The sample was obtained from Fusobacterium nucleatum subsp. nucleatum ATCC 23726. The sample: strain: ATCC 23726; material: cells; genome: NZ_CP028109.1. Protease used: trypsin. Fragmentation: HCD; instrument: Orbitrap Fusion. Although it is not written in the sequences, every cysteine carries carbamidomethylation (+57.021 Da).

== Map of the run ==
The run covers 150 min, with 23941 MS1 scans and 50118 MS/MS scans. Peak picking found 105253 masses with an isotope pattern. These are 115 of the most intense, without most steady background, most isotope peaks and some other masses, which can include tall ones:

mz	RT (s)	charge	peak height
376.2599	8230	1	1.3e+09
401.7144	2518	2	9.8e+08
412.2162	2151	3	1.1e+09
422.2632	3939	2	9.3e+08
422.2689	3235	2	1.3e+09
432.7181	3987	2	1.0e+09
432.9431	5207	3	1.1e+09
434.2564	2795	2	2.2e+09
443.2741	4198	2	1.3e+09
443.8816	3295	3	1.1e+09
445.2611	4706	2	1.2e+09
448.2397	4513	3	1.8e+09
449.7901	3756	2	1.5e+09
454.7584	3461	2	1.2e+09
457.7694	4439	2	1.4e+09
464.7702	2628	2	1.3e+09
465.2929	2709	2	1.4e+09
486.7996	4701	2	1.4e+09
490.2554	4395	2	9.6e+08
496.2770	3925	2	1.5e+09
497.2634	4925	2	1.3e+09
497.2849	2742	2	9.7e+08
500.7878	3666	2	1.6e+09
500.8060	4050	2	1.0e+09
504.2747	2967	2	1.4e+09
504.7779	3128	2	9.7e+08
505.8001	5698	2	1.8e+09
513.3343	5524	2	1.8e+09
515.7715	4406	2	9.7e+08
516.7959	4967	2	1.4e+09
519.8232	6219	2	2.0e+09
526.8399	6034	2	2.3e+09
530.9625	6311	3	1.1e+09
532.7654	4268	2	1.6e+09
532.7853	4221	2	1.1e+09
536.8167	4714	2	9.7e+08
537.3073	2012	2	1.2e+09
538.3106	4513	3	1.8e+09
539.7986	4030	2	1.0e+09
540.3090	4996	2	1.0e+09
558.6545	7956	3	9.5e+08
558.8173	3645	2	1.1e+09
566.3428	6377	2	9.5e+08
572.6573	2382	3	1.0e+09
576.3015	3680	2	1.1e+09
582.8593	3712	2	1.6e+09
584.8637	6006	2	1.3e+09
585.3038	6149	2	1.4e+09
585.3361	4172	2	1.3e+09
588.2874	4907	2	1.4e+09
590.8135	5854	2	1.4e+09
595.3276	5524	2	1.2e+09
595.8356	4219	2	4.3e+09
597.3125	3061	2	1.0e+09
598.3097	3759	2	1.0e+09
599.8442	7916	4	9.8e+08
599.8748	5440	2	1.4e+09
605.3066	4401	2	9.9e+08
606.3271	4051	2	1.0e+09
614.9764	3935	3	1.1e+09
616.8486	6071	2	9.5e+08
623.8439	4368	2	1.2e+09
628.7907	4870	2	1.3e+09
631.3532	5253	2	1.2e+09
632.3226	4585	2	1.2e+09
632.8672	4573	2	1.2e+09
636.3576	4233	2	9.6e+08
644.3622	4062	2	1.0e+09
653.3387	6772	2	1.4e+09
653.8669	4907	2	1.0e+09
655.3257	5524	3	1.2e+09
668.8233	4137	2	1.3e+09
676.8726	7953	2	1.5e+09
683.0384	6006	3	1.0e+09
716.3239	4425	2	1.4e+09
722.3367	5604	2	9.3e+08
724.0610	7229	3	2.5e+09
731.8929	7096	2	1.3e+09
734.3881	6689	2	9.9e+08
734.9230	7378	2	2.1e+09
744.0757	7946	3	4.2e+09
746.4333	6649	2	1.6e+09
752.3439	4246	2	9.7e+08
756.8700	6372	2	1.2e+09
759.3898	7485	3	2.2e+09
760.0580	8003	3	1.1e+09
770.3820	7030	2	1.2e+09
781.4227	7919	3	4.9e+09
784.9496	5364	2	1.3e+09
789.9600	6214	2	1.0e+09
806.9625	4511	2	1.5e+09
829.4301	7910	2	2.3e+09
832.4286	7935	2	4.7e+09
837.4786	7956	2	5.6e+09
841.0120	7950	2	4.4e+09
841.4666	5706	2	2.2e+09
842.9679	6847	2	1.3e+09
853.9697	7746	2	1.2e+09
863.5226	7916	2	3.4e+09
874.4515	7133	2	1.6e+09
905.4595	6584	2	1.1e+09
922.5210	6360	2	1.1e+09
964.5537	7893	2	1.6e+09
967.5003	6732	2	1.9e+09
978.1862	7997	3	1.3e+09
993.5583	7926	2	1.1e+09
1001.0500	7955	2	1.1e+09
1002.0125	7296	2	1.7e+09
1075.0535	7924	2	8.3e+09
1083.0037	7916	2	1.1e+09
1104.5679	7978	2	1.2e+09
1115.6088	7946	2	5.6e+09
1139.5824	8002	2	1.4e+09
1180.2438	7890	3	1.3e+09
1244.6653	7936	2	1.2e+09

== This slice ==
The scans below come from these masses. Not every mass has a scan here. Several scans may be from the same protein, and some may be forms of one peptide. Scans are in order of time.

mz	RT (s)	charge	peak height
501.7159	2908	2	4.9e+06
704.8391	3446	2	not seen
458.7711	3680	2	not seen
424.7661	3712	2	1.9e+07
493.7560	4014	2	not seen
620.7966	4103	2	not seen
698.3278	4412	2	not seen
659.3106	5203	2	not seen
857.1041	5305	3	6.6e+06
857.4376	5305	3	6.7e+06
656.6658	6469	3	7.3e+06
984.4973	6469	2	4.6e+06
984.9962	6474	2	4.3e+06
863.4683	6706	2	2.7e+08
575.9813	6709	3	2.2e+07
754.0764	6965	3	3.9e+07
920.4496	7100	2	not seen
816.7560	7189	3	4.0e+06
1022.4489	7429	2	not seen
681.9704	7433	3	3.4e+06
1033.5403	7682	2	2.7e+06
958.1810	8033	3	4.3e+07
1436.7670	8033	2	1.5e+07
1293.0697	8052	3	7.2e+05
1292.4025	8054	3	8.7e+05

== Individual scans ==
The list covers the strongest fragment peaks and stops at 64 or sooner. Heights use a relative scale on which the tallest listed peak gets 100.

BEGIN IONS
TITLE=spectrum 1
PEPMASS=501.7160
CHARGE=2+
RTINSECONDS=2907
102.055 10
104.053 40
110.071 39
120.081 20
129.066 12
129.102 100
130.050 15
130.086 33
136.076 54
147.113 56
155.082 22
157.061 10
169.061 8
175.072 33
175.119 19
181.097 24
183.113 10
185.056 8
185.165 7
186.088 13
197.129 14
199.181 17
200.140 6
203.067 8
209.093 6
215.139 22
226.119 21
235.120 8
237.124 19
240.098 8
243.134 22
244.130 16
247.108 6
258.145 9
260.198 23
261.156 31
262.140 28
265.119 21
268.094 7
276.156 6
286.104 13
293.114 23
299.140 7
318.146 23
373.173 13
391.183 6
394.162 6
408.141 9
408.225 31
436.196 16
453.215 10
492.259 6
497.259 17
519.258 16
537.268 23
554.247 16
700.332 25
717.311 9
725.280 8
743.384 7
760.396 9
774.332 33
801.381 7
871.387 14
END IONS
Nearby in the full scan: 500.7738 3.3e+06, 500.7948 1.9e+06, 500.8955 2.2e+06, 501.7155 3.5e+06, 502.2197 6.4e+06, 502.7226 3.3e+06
Interpretation: MPGYYEDK (99%)
Protein: 1,4-alpha-glucan branching enzyme GlgB (glgB, Q8RF62)
Annotated peaks: 102.055 [E immonium] | 104.053 [M immonium] | 129.102 [y1-H2O] | 130.086 [y1-NH3] | 136.076 [Y immonium] | 147.113 [y1] | 244.130 [y2-H2O] | 262.140 [y2] | 318.146 [int PGY] | 373.173 [y3-H2O] | 391.183 [y3] | 408.141 [int YED] | 436.196 [y7^2] | 554.247 [y4] | 717.311 [y5] | 725.280 [int PGYYED] | 774.332 [y6] | 871.387 [y7]
Likely also present: DSTYEFNK, charge 2, m/z 502.22; its peaks: 203.067 [b2] | 261.156 [y2] | 408.225 [y3] | 537.268 [y4] | 700.332 [y5] | 801.381 [y6]

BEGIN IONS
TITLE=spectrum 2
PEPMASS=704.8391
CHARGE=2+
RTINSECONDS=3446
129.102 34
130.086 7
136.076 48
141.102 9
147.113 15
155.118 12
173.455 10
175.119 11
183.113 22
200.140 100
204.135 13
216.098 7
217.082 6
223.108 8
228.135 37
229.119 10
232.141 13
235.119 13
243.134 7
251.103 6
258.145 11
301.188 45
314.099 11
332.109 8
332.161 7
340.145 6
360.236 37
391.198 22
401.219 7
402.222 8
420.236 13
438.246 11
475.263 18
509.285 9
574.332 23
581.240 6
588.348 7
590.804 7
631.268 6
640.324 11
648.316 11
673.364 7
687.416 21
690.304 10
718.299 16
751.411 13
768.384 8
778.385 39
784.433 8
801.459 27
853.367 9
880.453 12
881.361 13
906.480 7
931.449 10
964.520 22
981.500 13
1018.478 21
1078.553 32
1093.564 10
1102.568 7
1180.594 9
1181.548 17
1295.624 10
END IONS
Interpretation: NLYSYQMAHPGK (99%)
Protein: 1,4-alpha-glucan branching enzyme GlgB (glgB, Q8RF62)
Annotated peaks: 129.102 [y1-H2O] | 130.086 [y1-NH3] | 136.076 [Y immonium] | 147.113 [y1] | 200.140 [a2] | 204.135 [y2] | 228.135 [b2] | 301.188 [y3] | 340.145 [int MAH] | 391.198 [b3] | 420.236 [y4-H2O] | 438.246 [y4] | 509.285 [y5] | 640.324 [y6] | 768.384 [y7] | 931.449 [y8] | 1018.478 [y9] | 1181.548 [y10]

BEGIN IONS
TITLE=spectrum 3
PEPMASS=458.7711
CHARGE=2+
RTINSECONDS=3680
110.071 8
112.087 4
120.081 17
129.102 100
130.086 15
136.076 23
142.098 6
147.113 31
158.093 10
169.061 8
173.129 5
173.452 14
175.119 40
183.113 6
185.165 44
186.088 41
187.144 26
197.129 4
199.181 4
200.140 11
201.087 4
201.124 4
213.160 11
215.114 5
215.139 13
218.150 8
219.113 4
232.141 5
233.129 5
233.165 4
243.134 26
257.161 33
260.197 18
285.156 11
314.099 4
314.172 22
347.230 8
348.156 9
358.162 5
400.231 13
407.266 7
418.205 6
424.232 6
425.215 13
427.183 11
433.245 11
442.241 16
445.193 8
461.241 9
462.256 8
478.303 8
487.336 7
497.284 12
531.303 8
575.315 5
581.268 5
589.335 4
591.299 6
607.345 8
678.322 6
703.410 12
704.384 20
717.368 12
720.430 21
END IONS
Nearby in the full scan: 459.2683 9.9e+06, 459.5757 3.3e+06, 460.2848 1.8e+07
Interpretation: VILEDSIK (99%)
Protein: Glutamate mutase epsilon subunit (glmE, Q8RHY5)
Annotated peaks: 129.102 [y1-H2O] | 130.086 [y1-NH3] | 147.113 [y1] | 185.165 [a2] | 213.160 [b2] | 260.197 [y2] | 347.230 [y3] | 358.162 [int LED] | 400.231 [y7-H2O^2] | 445.193 [int LEDS] | 462.256 [y4] | 591.299 [y5] | 704.384 [y6]

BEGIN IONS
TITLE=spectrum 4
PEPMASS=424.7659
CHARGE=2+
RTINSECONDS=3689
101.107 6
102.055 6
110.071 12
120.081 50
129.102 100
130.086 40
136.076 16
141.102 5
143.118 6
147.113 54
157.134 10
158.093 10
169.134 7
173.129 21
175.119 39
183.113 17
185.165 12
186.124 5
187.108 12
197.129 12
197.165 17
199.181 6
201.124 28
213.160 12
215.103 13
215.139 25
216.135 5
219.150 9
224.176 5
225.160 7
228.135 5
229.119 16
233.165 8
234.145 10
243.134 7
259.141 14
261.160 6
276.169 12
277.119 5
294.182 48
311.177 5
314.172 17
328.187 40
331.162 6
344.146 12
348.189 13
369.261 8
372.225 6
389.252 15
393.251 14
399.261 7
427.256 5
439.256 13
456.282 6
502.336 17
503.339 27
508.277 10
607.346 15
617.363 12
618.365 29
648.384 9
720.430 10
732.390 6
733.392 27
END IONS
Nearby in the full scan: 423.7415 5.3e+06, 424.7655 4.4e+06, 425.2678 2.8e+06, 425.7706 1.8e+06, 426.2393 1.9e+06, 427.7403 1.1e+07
Interpretation: KLVDVFK (99%)
Protein: ATPase/histidine kinase/DNA gyrase B/HSP90 domain protein (HMPREF0397_1772, D5REY7)
Annotated peaks: 101.107 [a1] | 120.081 [F immonium] | 129.102 [y1-H2O] | 130.086 [y1-NH3] | 147.113 [y1] | 224.176 [b2-H2O] | 225.160 [b2-NH3] | 276.169 [y2-H2O] | 294.182 [y2] | 314.172 [int VDV] | 328.187 [int LVD] | 393.251 [y3] | 427.256 [int LVDV] | 439.256 [b4-NH3] | 456.282 [b4] | 508.277 [y4] | 607.346 [y5] | 720.430 [y6]

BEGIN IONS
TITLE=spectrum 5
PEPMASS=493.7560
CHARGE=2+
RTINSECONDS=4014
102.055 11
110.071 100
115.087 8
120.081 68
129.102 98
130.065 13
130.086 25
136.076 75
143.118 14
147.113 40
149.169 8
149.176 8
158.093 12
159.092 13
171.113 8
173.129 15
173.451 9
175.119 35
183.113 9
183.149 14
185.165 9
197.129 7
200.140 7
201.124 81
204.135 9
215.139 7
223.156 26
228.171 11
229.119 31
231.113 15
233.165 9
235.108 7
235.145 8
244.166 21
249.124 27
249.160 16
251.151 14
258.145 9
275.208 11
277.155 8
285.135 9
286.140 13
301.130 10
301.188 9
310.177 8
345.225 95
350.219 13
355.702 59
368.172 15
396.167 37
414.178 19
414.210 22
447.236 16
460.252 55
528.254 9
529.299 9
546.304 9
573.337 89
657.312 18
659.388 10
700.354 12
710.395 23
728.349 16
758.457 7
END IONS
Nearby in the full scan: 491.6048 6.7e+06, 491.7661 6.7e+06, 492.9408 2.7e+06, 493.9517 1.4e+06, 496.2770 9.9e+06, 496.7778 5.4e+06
Interpretation: EFHIDGIR (98%)
Protein: 1,4-alpha-glucan branching enzyme GlgB (glgB, Q8RF62)
Annotated peaks: 102.055 [a1] | 110.071 [H immonium] | 120.081 [F immonium] | 143.118 [int GI-CO] | 158.093 [y1-NH3] | 171.113 [int GI] | 175.119 [y1] | 201.124 [int ID-CO] | 223.156 [int HI-CO] | 229.119 [int ID] | 249.124 [a2] | 251.151 [int HI] | 285.135 [int FH] | 286.140 [int IDG] | 345.225 [y3] | 355.702 [y6^2] | 396.167 [b3-H2O] | 414.178 [b3] | 460.252 [y4] | 573.337 [y5] | 710.395 [y6]

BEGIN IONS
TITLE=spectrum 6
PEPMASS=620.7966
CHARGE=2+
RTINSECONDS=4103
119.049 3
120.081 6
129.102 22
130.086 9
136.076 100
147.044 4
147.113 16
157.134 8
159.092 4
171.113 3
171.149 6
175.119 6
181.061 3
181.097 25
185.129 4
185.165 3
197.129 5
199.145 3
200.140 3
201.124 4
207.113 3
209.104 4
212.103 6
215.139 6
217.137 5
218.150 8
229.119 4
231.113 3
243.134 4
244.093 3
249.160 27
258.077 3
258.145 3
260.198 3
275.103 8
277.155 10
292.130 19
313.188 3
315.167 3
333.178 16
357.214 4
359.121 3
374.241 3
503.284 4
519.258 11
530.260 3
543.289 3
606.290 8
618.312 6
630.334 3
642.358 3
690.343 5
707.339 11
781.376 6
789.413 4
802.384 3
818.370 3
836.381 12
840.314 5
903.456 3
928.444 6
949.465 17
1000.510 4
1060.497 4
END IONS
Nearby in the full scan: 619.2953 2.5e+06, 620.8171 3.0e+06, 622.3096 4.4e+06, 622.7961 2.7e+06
Interpretation: YQIETSWGEK (99%)
Protein: 1,4-alpha-glucan branching enzyme GlgB (glgB, Q8RF62)
Annotated peaks: 129.102 [y1-H2O] | 130.086 [y1-NH3] | 136.076 [Y immonium] | 147.113 [y1] | 159.092 [W immonium] | 215.139 [int IE-CO] | 243.134 [int IE] | 258.145 [y2-H2O] | 275.103 [b2-NH3] | 292.130 [b2] | 315.167 [y3-H2O] | 333.178 [y3] | 519.258 [y4] | 530.260 [y9-H2O^2] | 606.290 [y5] | 707.339 [y6] | 818.370 [y7-H2O] | 836.381 [y7] | 949.465 [y8] | 1060.497 [y9-NH3]
Likely also present: IAQFYDENLK, charge 2, m/z 620.82; its peaks: 185.129 [b2] | 260.198 [y2] | 313.188 [b3] | 374.241 [y3] | 503.284 [y4] | 618.312 [y5] | 781.376 [y6] | 928.444 [y7]

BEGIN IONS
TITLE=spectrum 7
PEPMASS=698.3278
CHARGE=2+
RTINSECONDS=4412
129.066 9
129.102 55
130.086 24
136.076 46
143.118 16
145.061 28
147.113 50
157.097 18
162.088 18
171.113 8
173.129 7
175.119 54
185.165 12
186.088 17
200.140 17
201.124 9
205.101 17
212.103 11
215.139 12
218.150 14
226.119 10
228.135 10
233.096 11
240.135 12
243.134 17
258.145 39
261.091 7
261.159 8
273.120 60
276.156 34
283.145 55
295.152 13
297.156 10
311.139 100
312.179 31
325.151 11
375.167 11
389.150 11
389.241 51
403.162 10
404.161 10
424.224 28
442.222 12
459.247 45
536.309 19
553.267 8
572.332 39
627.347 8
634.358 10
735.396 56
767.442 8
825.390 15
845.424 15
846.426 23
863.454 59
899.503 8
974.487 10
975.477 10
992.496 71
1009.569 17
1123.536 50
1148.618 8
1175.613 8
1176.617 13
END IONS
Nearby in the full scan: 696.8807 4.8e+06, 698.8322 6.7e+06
Interpretation: SGQMEQYLFHR (99%)
Protein: 1,4-alpha-glucan branching enzyme GlgB (glgB, Q8RF62)
Annotated peaks: 136.076 [Y immonium] | 145.061 [b2] | 175.119 [y1] | 186.088 [int GQ] | 233.096 [int ME-CO] | 261.091 [int ME] | 261.159 [int LF] | 273.120 [b3] | 295.152 [y2-NH3] | 312.179 [y2] | 389.150 [int QME] | 404.161 [b4] | 424.224 [int YLF] | 442.222 [y3-NH3] | 459.247 [y3] | 553.267 [y8-H2O^2] | 572.332 [y4] | 735.396 [y5] | 846.426 [y6-NH3] | 863.454 [y6] | 974.487 [y7-H2O] | 975.477 [y7-NH3] | 992.496 [y7] | 1123.536 [y8]

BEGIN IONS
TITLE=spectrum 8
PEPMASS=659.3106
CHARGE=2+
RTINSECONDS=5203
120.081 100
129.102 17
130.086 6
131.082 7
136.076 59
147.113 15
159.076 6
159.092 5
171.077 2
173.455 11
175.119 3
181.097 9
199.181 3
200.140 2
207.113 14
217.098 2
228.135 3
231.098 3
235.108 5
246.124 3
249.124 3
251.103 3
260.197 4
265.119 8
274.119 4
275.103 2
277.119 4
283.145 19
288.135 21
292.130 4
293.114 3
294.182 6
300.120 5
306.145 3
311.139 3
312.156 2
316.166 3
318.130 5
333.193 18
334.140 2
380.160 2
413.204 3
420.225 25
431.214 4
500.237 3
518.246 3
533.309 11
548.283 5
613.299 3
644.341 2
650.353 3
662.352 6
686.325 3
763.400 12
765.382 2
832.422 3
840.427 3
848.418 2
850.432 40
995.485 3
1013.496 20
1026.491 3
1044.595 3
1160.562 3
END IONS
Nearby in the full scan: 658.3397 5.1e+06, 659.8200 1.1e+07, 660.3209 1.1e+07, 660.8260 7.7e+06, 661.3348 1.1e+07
Interpretation: YQADGGLGFDFK (90%)
Protein: 1,4-alpha-glucan branching enzyme GlgB (glgB, Q8RF62)
Annotated peaks: 120.081 [F immonium] | 129.102 [y1-H2O] | 130.086 [y1-NH3] | 136.076 [Y immonium] | 147.113 [y1] | 228.135 [int GGL] | 274.119 [b2-H2O] | 275.103 [b2-NH3] | 292.130 [b2] | 294.182 [y2] | 613.299 [y5] | 840.427 [y8] | 1026.491 [y10]
Likely also present: ASFYSTELSWK, charge 2, m/z 659.82; its peaks: 159.076 [b2] | 306.145 [b3] | 333.193 [y2] | 420.225 [y3] | 533.309 [y4] | 662.352 [y5] | 763.400 [y6] | 850.432 [y7] | 1013.496 [y8] | 1160.562 [y9]

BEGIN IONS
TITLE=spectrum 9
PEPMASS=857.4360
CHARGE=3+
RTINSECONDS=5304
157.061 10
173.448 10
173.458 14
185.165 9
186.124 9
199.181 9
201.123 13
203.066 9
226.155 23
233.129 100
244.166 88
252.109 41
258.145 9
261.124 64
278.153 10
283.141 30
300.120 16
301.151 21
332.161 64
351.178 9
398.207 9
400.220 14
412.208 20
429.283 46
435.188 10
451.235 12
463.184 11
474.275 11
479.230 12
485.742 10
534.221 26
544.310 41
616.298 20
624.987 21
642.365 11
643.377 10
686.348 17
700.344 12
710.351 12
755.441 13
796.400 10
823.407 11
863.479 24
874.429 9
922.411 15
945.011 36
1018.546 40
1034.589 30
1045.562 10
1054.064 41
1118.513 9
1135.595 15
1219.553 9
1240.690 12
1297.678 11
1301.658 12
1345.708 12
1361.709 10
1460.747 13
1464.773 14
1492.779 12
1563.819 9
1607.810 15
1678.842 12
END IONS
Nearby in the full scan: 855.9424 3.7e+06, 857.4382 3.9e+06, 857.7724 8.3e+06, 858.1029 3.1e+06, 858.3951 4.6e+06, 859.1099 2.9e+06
Interpretation: SDPYAFYSELRPQTASIVN[Deamidated]GKPK as its M+1 isotope (75%)
Protein: 1,4-alpha-glucan branching enzyme GlgB (glgB, Q8RF62), if the peptide is right
Annotated peaks: 203.066 [b2] | 226.155 [y2-H2O] | 244.166 [y2] | 283.141 [int QTA-H2O] | 300.120 [b3] | 301.151 [int QTA] | 332.161 [int PYA] | 400.220 [int VN[Deamidated]GK] | 429.283 [y4] | 435.188 [a4] | 463.184 [b4] | 479.230 [int PYAF] | 534.221 [b5] | 544.310 [y5] | 643.377 [y6] | 755.441 [y14^2] | 863.479 [y16^2] | 945.011 [y17^2] | 1018.546 [y18^2] | 1054.064 [y19^2] | 1135.595 [y20^2] | 1240.690 [y12]

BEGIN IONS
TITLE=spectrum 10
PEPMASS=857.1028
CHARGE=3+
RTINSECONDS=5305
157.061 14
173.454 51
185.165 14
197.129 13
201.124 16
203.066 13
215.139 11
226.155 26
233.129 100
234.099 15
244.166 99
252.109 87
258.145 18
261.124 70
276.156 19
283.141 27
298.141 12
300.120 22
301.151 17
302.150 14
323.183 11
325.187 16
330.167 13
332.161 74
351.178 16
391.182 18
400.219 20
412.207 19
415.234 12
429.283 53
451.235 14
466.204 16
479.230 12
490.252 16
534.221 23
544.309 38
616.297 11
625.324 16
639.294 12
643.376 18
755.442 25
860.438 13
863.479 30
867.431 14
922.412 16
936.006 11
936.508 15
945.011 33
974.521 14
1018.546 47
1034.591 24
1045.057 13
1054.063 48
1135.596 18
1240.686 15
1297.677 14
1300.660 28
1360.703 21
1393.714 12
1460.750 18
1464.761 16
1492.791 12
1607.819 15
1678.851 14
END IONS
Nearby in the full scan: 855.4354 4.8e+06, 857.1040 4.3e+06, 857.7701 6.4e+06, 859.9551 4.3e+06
Interpretation: SDPYAFYSELRPQTASIVN[Deamidated]GKPK (99%)
Protein: 1,4-alpha-glucan branching enzyme GlgB (glgB, Q8RF62)
Annotated peaks: 203.066 [b2] | 226.155 [y2-H2O] | 244.166 [y2] | 283.141 [int QTA-H2O] | 300.120 [b3] | 301.151 [int QTA] | 330.167 [int SEL] | 332.161 [int PYA] | 400.219 [int VN[Deamidated]GK] | 429.283 [y4] | 479.230 [int PYAF] | 534.221 [b5] | 544.309 [y5] | 643.376 [y6] | 755.442 [y14^2] | 863.479 [y16^2] | 936.006 [y17-H2O^2] | 936.508 [y17-H2O^2 13C] | 945.011 [y17^2] | 1018.546 [y18^2] | 1045.057 [y19-H2O^2] | 1054.063 [y19^2] | 1135.596 [y20^2] | 1240.686 [y12]

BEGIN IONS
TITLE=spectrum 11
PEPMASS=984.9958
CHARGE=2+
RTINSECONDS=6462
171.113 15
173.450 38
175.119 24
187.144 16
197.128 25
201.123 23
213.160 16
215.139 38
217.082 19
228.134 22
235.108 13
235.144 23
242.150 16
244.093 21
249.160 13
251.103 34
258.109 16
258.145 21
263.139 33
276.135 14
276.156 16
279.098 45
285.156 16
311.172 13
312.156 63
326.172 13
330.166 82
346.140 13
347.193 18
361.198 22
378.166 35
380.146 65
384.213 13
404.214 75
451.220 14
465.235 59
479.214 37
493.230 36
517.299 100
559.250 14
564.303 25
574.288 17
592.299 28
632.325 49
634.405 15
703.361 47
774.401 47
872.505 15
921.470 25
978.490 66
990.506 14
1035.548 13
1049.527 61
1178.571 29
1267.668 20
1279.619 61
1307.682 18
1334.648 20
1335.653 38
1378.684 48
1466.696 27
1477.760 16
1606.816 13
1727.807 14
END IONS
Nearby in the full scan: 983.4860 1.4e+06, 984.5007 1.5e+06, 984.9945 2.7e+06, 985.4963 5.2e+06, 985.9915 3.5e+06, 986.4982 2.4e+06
Interpretation: KLNFMGNEFVQGLEWR as its M+1 isotope (45%) / DEEAVRYFERSIELGR (15%)
Protein: 1,4-alpha-glucan branching enzyme GlgB (glgB, Q8RF62), if the peptide is right
Annotated peaks under the best match: 175.119 [y1] | 361.198 [y2] | 1334.648 [y11] | 1335.653 [y11 13C]

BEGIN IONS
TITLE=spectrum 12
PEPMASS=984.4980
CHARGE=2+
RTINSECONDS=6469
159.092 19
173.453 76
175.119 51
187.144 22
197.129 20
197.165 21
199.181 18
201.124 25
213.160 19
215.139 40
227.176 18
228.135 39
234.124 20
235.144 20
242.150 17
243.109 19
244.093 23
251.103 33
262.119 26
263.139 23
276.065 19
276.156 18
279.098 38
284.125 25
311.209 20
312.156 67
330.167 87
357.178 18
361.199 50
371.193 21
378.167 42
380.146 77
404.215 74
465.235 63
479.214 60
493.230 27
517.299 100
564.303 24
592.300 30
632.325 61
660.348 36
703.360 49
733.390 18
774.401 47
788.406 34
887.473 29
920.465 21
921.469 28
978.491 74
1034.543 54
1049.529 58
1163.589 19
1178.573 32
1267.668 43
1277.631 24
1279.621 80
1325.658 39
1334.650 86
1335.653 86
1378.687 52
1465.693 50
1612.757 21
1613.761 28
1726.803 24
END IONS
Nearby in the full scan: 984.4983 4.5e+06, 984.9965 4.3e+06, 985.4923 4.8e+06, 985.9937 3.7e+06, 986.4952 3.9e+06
Interpretation: KLNFMGNEFVQGLEWR (99%)
Protein: 1,4-alpha-glucan branching enzyme GlgB (glgB, Q8RF62)
Annotated peaks: 159.092 [W immonium] | 175.119 [y1] | 361.199 [y2] | 660.348 [y5] | 788.406 [y6] | 887.473 [y7] | 1034.543 [y8] | 1163.589 [y9] | 1277.631 [y10] | 1334.650 [y11] | 1335.653 [y11 13C] | 1465.693 [y12] | 1612.757 [y13] | 1613.761 [y13 13C] | 1726.803 [y14]

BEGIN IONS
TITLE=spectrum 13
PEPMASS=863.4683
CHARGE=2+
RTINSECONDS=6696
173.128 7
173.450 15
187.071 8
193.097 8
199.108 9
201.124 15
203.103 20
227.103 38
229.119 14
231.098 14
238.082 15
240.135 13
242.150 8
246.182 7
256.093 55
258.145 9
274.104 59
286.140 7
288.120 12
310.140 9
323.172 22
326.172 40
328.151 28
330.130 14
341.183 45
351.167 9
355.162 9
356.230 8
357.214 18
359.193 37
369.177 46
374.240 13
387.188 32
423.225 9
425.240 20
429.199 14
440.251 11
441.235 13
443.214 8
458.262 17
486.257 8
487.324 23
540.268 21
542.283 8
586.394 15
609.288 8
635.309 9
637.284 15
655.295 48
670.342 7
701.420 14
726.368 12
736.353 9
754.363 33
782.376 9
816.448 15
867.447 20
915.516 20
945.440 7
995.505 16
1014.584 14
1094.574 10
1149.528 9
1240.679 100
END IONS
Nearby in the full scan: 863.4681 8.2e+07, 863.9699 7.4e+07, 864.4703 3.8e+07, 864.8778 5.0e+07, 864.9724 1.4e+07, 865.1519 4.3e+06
Interpretation: EGSLVPEVVDDVIQVK (99%)
Protein: Glutamine--fructose-6-phosphate aminotransferase [isomerizing] (glmS, Q8RG65)
Annotated peaks: 187.071 [b2] | 240.135 [int GSL-H2O] | 246.182 [y2] | 256.093 [b3-H2O] | 258.145 [int GSL] | 274.104 [b3] | 326.172 [int VPE] | 330.130 [int VDD] | 356.230 [y3-H2O] | 357.214 [y3-NH3] | 359.193 [a4] | 369.177 [b4-H2O] | 374.240 [y3] | 387.188 [b4] | 425.240 [int VPEV] | 429.199 [int VVDD] | 443.214 [int EVVD] | 458.262 [y8^2] | 486.257 [b5] | 487.324 [y4] | 540.268 [int PEVVD] | 586.394 [y5] | 655.295 [int PEVVDD] | 701.420 [y6] | 816.448 [y7] | 915.516 [y8] | 1014.584 [y9] | 1240.679 [y11]

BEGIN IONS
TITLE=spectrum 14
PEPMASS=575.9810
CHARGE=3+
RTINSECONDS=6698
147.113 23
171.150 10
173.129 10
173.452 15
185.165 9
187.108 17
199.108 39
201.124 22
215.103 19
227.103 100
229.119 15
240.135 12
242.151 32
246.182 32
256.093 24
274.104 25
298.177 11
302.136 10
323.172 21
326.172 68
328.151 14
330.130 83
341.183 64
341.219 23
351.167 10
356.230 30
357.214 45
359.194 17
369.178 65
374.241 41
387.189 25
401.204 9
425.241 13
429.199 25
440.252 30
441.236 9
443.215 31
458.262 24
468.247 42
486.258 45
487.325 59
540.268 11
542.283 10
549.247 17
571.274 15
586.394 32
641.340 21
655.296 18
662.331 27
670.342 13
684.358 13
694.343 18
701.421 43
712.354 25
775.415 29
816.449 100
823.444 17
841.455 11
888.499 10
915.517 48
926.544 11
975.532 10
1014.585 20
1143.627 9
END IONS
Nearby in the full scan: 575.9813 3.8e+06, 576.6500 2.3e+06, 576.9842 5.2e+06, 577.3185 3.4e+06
The same neutral mass as scan 13, in a different charge state and at about the same time. Recurring here: that scan's y3, y4, y5, y6, y7, y8, y8^2 and y9.
Interpretation: EGSLVPEVVDDVIQVK (99%)
Protein: Glutamine--fructose-6-phosphate aminotransferase [isomerizing] (glmS, Q8RG65)
Annotated peaks: 147.113 [y1] | 173.129 [int SL-CO] | 187.108 [int VD-CO] | 199.108 [int PE-CO] | 201.124 [int SL] | 215.103 [int VD] | 227.103 [int PE] | 229.119 [int EV] | 242.151 [int IQ] | 246.182 [y2] | 256.093 [b3-H2O] | 274.104 [b3] | 326.172 [int VPE] | 330.130 [int VDD] | 341.219 [int VIQ] | 356.230 [y3-H2O] | 357.214 [y3-NH3] | 359.194 [a4] | 369.178 [b4-H2O] | 374.241 [y3] | 387.189 [b4] | 425.241 [int VPEV] | 429.199 [int VVDD] | 443.215 [int EVVD] | 458.262 [y8^2] | 468.247 [b5-H2O] | 486.258 [b5] | 487.325 [y4] | 540.268 [int PEVVD] | 586.394 [y5] | 655.296 [int PEVVDD] | 684.358 [a7] | 694.343 [b7-H2O] | 701.421 [y6] | 712.354 [b7] | 816.449 [y7] | 915.517 [y8] | 1014.585 [y9] | 1143.627 [y10]

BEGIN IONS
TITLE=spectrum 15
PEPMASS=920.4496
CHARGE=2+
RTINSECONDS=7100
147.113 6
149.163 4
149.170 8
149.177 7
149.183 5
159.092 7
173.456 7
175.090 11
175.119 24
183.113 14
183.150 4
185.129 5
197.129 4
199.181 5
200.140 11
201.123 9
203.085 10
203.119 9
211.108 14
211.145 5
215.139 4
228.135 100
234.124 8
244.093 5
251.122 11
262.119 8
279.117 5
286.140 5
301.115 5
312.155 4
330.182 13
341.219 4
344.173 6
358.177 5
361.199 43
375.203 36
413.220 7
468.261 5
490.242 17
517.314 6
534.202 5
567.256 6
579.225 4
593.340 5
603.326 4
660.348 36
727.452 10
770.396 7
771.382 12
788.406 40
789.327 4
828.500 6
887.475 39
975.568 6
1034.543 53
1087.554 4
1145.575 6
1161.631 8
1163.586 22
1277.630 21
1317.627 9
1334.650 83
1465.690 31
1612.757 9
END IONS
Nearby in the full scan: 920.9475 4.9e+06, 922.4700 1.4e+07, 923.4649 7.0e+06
Relative to scan 12, the neutral mass is about 128.10 Da lighter. Shared peaks include that scan's y6, y7, y8, y9, y10, y11, y12 and y13.
Interpretation: LNFMGNEFVQGLEWR (99%)
Protein: 1,4-alpha-glucan branching enzyme GlgB (glgB, Q8RF62)
Annotated peaks: 159.092 [W immonium] | 175.119 [y1] | 200.140 [a2] | 211.108 [b2-NH3] | 228.135 [b2] | 234.124 [int NF-CO] | 244.093 [int NE] | 251.122 [int FM-CO] | 262.119 [int NF] | 279.117 [int FM] | 301.115 [int GNE] | 344.173 [y2-NH3] | 358.177 [b3-NH3] | 361.199 [y2] | 375.203 [b3] | 490.242 [y3] | 603.326 [y4] | 660.348 [y5] | 770.396 [y6-H2O] | 771.382 [y6-NH3] | 788.406 [y6] | 789.327 [b7-NH3] | 887.475 [y7] | 1034.543 [y8] | 1145.575 [y9-H2O] | 1163.586 [y9] | 1277.630 [y10] | 1317.627 [y11-NH3] | 1334.650 [y11] | 1465.690 [y12] | 1612.757 [y13]

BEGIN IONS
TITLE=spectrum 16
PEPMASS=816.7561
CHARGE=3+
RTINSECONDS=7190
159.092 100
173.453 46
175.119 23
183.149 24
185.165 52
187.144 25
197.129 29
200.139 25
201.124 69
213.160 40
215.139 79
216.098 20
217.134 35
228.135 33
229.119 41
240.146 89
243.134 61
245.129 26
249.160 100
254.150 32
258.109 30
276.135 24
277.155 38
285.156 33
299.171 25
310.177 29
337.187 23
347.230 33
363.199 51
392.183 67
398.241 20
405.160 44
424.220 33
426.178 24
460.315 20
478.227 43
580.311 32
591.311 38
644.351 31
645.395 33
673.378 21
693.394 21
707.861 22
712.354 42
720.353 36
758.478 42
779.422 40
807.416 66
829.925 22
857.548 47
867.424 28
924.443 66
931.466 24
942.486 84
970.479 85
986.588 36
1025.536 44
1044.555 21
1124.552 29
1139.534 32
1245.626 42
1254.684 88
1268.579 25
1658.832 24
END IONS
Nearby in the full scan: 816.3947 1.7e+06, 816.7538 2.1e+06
Interpretation: YLDIGNLPFCPLIEEFHNKK as its M+1 isotope (90%)
Protein: Glutamate mutase epsilon subunit (glmE, Q8RHY5)
Annotated peaks: 249.160 [a2] | 277.155 [b2] | 392.183 [b3] | 673.378 [y5] | 707.861 [y11^2] | 829.925 [y13^2] | 931.466 [y7] | 1044.555 [y8] | 1254.684 [y10] | 1658.832 [y13]

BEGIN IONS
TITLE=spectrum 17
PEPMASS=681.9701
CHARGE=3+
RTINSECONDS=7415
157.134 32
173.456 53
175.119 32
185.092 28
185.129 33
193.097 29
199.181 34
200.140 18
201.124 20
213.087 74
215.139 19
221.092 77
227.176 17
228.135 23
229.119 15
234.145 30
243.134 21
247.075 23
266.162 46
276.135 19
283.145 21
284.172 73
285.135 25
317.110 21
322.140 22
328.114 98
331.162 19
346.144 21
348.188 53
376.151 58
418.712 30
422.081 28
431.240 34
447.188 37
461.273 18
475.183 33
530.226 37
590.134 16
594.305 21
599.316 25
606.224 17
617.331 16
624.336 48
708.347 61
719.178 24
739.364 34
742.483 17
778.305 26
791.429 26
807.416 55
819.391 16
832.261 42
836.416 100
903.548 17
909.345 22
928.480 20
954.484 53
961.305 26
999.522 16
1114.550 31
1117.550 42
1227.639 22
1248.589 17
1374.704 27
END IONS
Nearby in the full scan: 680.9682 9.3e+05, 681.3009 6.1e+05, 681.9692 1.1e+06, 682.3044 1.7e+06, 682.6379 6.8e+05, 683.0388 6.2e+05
Interpretation: YGTPDDFMYFVNYFHK (99%)
Protein: 1,4-alpha-glucan branching enzyme GlgB (glgB, Q8RF62)
Annotated peaks: 193.097 [a2] | 221.092 [b2] | 266.162 [y2-H2O] | 284.172 [y2] | 322.140 [b3] | 328.114 [int PDD] | 431.240 [y3] | 475.183 [int PDDF] | 594.305 [y4] | 606.224 [int PDDFM] | 708.347 [y5] | 778.305 [b7-H2O] | 807.416 [y6] | 909.345 [b8-H2O] | 954.484 [y7] | 1117.550 [y8] | 1248.589 [y9]

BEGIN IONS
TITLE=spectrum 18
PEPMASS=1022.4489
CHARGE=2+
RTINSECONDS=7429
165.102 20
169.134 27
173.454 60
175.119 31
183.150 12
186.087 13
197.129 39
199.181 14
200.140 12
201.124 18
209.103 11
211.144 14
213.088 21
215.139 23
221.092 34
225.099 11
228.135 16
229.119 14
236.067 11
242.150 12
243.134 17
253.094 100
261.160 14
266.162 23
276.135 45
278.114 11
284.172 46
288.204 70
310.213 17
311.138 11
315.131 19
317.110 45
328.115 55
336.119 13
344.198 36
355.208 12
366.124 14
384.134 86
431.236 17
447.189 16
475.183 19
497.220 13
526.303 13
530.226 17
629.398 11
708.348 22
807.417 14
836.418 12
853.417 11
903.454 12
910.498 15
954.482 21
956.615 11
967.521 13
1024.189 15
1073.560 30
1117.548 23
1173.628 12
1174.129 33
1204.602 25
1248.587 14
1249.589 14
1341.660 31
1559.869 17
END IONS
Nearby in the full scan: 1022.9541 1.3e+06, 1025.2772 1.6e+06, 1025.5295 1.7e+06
Same neutral mass as scan 17, in a different charge state and at about the same time. Recurring here: scan 17's b2, y2, y3, y5, y6, y7, y8 and y9.
Interpretation: YGTPDDFMYFVNYFHK (90%)
Protein: 1,4-alpha-glucan branching enzyme GlgB (glgB, Q8RF62)
Annotated peaks: 221.092 [b2] | 266.162 [y2-H2O] | 284.172 [y2] | 431.236 [y3] | 708.348 [y5] | 807.417 [y6] | 954.482 [y7] | 1117.548 [y8] | 1248.587 [y9] | 1249.589 [y9 13C]

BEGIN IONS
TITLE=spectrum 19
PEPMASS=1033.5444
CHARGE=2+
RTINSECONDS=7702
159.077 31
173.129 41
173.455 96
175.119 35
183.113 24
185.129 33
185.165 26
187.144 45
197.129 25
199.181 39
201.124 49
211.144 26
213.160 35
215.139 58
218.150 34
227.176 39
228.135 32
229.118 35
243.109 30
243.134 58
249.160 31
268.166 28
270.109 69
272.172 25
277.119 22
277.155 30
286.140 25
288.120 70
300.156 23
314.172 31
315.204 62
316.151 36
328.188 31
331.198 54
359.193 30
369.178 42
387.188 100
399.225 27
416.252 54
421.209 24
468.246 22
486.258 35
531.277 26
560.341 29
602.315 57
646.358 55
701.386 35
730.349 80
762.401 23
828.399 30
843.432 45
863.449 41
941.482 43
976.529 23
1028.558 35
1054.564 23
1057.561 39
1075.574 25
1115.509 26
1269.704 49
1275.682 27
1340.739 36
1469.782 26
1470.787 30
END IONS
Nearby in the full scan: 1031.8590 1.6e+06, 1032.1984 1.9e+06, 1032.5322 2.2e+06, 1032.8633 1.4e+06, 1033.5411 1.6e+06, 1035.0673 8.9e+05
Interpretation: AIIEAFEYGVLDVPFAPSK (60%)
Protein: Glutamate mutase epsilon subunit (glmE, Q8RHY5), if the peptide is right
Annotated peaks: 185.129 [b2] | 314.172 [y3-NH3] | 331.198 [y3] | 646.358 [y6] | 843.432 [y8-NH3] | 941.482 [y17^2] | 1275.682 [y12-NH3]

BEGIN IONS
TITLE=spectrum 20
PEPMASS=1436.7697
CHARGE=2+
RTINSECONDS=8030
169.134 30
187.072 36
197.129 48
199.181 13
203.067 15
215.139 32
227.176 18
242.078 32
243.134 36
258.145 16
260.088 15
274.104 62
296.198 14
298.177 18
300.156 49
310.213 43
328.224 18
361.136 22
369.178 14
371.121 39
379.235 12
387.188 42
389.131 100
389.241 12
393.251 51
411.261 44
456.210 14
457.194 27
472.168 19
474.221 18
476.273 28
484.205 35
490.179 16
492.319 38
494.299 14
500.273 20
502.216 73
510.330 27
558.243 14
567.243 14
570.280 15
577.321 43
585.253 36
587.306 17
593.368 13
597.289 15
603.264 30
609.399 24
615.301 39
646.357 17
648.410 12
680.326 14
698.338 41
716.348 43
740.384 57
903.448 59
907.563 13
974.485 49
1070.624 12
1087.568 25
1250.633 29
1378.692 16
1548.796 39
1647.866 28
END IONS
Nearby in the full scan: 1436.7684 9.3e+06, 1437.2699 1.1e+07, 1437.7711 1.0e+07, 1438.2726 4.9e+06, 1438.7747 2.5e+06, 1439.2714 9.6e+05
Interpretation: DSGELLTPVLTVVGLQYLAYYTSLEK (99%)
Protein: Glutamine--fructose-6-phosphate aminotransferase [isomerizing] (glmS, Q8RG65)
Annotated peaks: 169.134 [int PV-CO] | 187.072 [int GE] | 197.129 [int PV] | 199.181 [int LL-CO] | 203.067 [b2] | 215.139 [int LT] | 227.176 [int LL] | 242.078 [b3-H2O] | 243.134 [int EL] | 258.145 [y2-H2O] | 260.088 [b3] | 274.104 [int SGE] | 298.177 [int TPV] | 300.156 [int GEL] | 310.213 [int PVL] | 328.224 [int LLT] | 361.136 [a4] | 371.121 [b4-H2O] | 387.188 [int SGEL] | 389.131 [b4] | 389.241 [y3] | 411.261 [int LTPV] | 474.221 [a5] | 476.273 [y4] | 484.205 [b5-H2O] | 502.216 [b5] | 510.330 [int PVLTV] | 577.321 [y5] | 587.306 [a6] | 597.289 [b6-H2O] | 609.399 [int PVLTVV] | 615.301 [b6] | 698.338 [b7-H2O] | 716.348 [b7] | 740.384 [y6] | 903.448 [y7] | 974.485 [y8] | 1087.568 [y9] | 1250.633 [y10] | 1378.692 [y11] | 1548.796 [y13] | 1647.866 [y14]

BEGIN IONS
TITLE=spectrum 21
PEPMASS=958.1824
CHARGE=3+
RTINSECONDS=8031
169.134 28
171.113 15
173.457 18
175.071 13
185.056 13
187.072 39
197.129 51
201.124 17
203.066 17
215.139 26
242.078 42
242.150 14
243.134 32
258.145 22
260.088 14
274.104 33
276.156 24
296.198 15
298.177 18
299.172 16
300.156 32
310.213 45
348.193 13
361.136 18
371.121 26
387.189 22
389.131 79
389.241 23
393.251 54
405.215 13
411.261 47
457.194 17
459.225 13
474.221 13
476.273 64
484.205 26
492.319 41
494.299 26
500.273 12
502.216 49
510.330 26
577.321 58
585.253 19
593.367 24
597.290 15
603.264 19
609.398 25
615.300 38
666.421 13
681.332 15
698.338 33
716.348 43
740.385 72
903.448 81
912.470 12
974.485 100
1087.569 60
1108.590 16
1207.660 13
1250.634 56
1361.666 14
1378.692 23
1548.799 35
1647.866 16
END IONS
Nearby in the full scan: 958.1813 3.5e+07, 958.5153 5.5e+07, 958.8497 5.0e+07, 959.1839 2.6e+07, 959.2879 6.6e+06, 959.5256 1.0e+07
Same neutral mass as scan 20, at another charge and at about the same time. Shared peaks include scan 20's y6, y7, y8, y9, y10, y11, y13 and y14.
Interpretation: DSGELLTPVLTVVGLQYLAYYTSLEK (99%)
Protein: Glutamine--fructose-6-phosphate aminotransferase [isomerizing] (glmS, Q8RG65)
Annotated peaks: 169.134 [int PV-CO] | 171.113 [int GL] | 175.071 [a2] | 185.056 [b2-H2O] | 187.072 [int GE] | 197.129 [int PV] | 201.124 [int TV] | 203.066 [b2] | 215.139 [int LT] | 242.078 [b3-H2O] | 242.150 [int LQ] | 243.134 [int EL] | 258.145 [y2-H2O] | 260.088 [b3] | 274.104 [int SGE] | 276.156 [y2] | 298.177 [int TPV] | 299.172 [int GLQ] | 300.156 [int GEL] | 310.213 [int PVL] | 348.193 [int YLA] | 361.136 [a4] | 371.121 [b4-H2O] | 387.189 [int SGEL] | 389.131 [b4] | 389.241 [y3] | 405.215 [int LQY] | 411.261 [int LTPV] | 474.221 [a5] | 476.273 [y4] | 484.205 [b5-H2O] | 502.216 [b5] | 510.330 [int PVLTV] | 577.321 [y5] | 597.290 [b6-H2O] | 609.398 [int PVLTVV] | 615.300 [b6] | 681.332 [y11-NH3^2] | 698.338 [b7-H2O] | 716.348 [b7] | 740.385 [y6] | 903.448 [y7] | 912.470 [b9] | 974.485 [y8] | 1087.569 [y9] | 1108.590 [b11-H2O] | 1207.660 [b12-H2O] | 1250.634 [y10] | 1361.666 [y11-NH3] | 1378.692 [y11] | 1548.799 [y13] | 1647.866 [y14]

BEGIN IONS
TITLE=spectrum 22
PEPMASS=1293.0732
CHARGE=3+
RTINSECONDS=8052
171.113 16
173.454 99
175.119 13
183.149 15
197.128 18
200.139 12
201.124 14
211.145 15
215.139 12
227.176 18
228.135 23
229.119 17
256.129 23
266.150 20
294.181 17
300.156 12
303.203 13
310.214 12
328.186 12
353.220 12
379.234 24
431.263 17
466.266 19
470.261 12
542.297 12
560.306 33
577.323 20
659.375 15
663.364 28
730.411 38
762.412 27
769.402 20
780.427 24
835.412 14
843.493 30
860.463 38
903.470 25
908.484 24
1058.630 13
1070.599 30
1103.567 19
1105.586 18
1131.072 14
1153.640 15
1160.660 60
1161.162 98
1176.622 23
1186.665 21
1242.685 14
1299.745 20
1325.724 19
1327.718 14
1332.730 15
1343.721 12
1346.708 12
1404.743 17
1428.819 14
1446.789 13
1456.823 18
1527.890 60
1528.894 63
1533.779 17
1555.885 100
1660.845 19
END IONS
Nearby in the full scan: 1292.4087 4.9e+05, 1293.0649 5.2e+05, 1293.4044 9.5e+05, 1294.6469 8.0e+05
Interpretation: INREIFSPLTATLVPPAISNSIQILETLLAVEQGVK as its M+2 isotope (85%)
Protein: Glutamate mutase epsilon subunit (glmE, Q8RHY5)
Annotated peaks: 200.139 [a2] | 228.135 [b2] | 266.150 [int PPA] | 294.181 [int VPP] | 300.156 [int AVE] | 303.203 [y3] | 310.214 [int LVP] | 379.234 [int PPAI] | 431.263 [y4] | 466.266 [int PPAIS] | 470.261 [b8-H2O^2] | 542.297 [y5-H2O] | 560.306 [y5] | 577.323 [b10-H2O^2] | 659.375 [y6] | 663.364 [b12-H2O^2] | 730.411 [y7] | 843.493 [y8] | 860.463 [b7] | 1070.599 [b9] | 1153.640 [b10-H2O] | 1160.660 [y22^2] | 1161.162 [y22^2 13C] | 1186.665 [y11] | 1242.685 [b11] | 1299.745 [y12] | 1325.724 [b12-H2O] | 1343.721 [b12] | 1428.819 [a13] | 1456.823 [b13] | 1527.890 [a14] | 1528.894 [a14 13C] | 1555.885 [b14]

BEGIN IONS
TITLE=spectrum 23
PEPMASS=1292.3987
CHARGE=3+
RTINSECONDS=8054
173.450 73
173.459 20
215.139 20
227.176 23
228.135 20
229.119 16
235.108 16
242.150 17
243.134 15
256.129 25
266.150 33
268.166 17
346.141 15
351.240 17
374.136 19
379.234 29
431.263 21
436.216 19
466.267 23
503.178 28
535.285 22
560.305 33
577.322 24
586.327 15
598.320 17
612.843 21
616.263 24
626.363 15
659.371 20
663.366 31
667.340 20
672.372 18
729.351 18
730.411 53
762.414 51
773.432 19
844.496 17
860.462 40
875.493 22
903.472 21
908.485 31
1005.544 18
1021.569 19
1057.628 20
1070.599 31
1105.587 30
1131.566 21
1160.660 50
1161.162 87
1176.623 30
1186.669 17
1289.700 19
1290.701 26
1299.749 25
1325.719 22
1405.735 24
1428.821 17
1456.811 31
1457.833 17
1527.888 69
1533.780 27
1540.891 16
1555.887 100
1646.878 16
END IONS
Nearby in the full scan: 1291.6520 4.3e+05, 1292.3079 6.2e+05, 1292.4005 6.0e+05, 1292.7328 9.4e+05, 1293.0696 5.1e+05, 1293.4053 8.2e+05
Interpretation: INREIFSPLTATLVPPAISNSIQILETLLAVEQGVK (99%)
Protein: Glutamate mutase epsilon subunit (glmE, Q8RHY5)
Annotated peaks: 228.135 [b2] | 266.150 [int PPA] | 379.234 [int PPAI] | 431.263 [y4] | 466.267 [int PPAIS] | 560.305 [y5] | 577.322 [b10-H2O^2] | 586.327 [b10^2] | 612.843 [b11-H2O^2] | 626.363 [b5] | 659.371 [y6] | 663.366 [b12-H2O^2] | 672.372 [b12^2] | 730.411 [y7] | 773.432 [b6] | 860.462 [b7] | 875.493 [b16^2] | 1057.628 [y10] | 1070.599 [b9] | 1160.660 [y22^2] | 1161.162 [y22^2 13C] | 1186.669 [y11] | 1299.749 [y12] | 1325.719 [b12-H2O] | 1428.821 [a13] | 1456.811 [b13] | 1527.888 [a14] | 1540.891 [y14] | 1555.887 [b14]

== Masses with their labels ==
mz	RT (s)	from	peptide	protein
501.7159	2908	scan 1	MPGYYEDK	glgB
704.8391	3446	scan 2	NLYSYQMAHPGK	glgB
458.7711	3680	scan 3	VILEDSIK	glmE
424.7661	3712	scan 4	KLVDVFK	ATPase/histidine kinase/DNA gyrase B/HSP90 domain protein (D5REY7)
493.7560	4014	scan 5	EFHIDGIR	glgB
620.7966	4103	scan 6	YQIETSWGEK	glgB
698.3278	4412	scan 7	SGQMEQYLFHR	glgB
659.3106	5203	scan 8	YQADGGLGFDFK	glgB
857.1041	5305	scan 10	SDPYAFYSELRPQTASIVN[Deamidated]GKPK	glgB
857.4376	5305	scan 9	SDPYAFYSELRPQTASIVN[Deamidated]GKPK as its M+1 isotope (uncertain)	glgB, if the peptide is right
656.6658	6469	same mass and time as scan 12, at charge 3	KLNFMGNEFVQGLEWR	glgB
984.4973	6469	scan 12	KLNFMGNEFVQGLEWR	glgB
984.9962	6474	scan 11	KLNFMGNEFVQGLEWR as its M+1 isotope (only a guess)	glgB, if the peptide is right
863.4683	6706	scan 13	EGSLVPEVVDDVIQVK	glmS
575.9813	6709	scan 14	EGSLVPEVVDDVIQVK	glmS
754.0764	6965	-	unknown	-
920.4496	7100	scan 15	LNFMGNEFVQGLEWR	glgB
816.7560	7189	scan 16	YLDIGNLPFCPLIEEFHNKK as its M+1 isotope	glmE
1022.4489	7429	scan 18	YGTPDDFMYFVNYFHK	glgB
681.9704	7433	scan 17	YGTPDDFMYFVNYFHK	glgB
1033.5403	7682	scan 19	AIIEAFEYGVLDVPFAPSK (uncertain)	glmE, if the peptide is right
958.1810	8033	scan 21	DSGELLTPVLTVVGLQYLAYYTSLEK	glmS
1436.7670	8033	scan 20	DSGELLTPVLTVVGLQYLAYYTSLEK	glmS
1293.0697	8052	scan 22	INREIFSPLTATLVPPAISNSIQILETLLAVEQGVK as its M+2 isotope	glmE
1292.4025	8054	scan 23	INREIFSPLTATLVPPAISNSIQILETLLAVEQGVK	glmE

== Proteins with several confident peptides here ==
- Scans 1, 2, 5, 6, 7, 8, 10, 12, 15, 17 and 18: 10 peptides of 1,4-alpha-glucan branching enzyme GlgB (glgB, Q8RF62). These scans cover residues 5-15, 87-96, 100-122, 210-225, 293-300, 354-365, 424-431 and 437-464 of its 611 residues. Scans 9 and 11 may belong here too.
- Scans 3, 16, 22 and 23: 3 peptides of Glutamate mutase epsilon subunit (glmE, Q8RHY5). These scans cover residues 109-116, 211-246 and 430-449 of its 485 residues. Scan 19 may belong here too.
- Scans 13, 14, 20 and 21: 2 peptides of Glutamine--fructose-6-phosphate aminotransferase [isomerizing] (glmS, Q8RG65). These scans cover residues 549-590 of its 607 residues.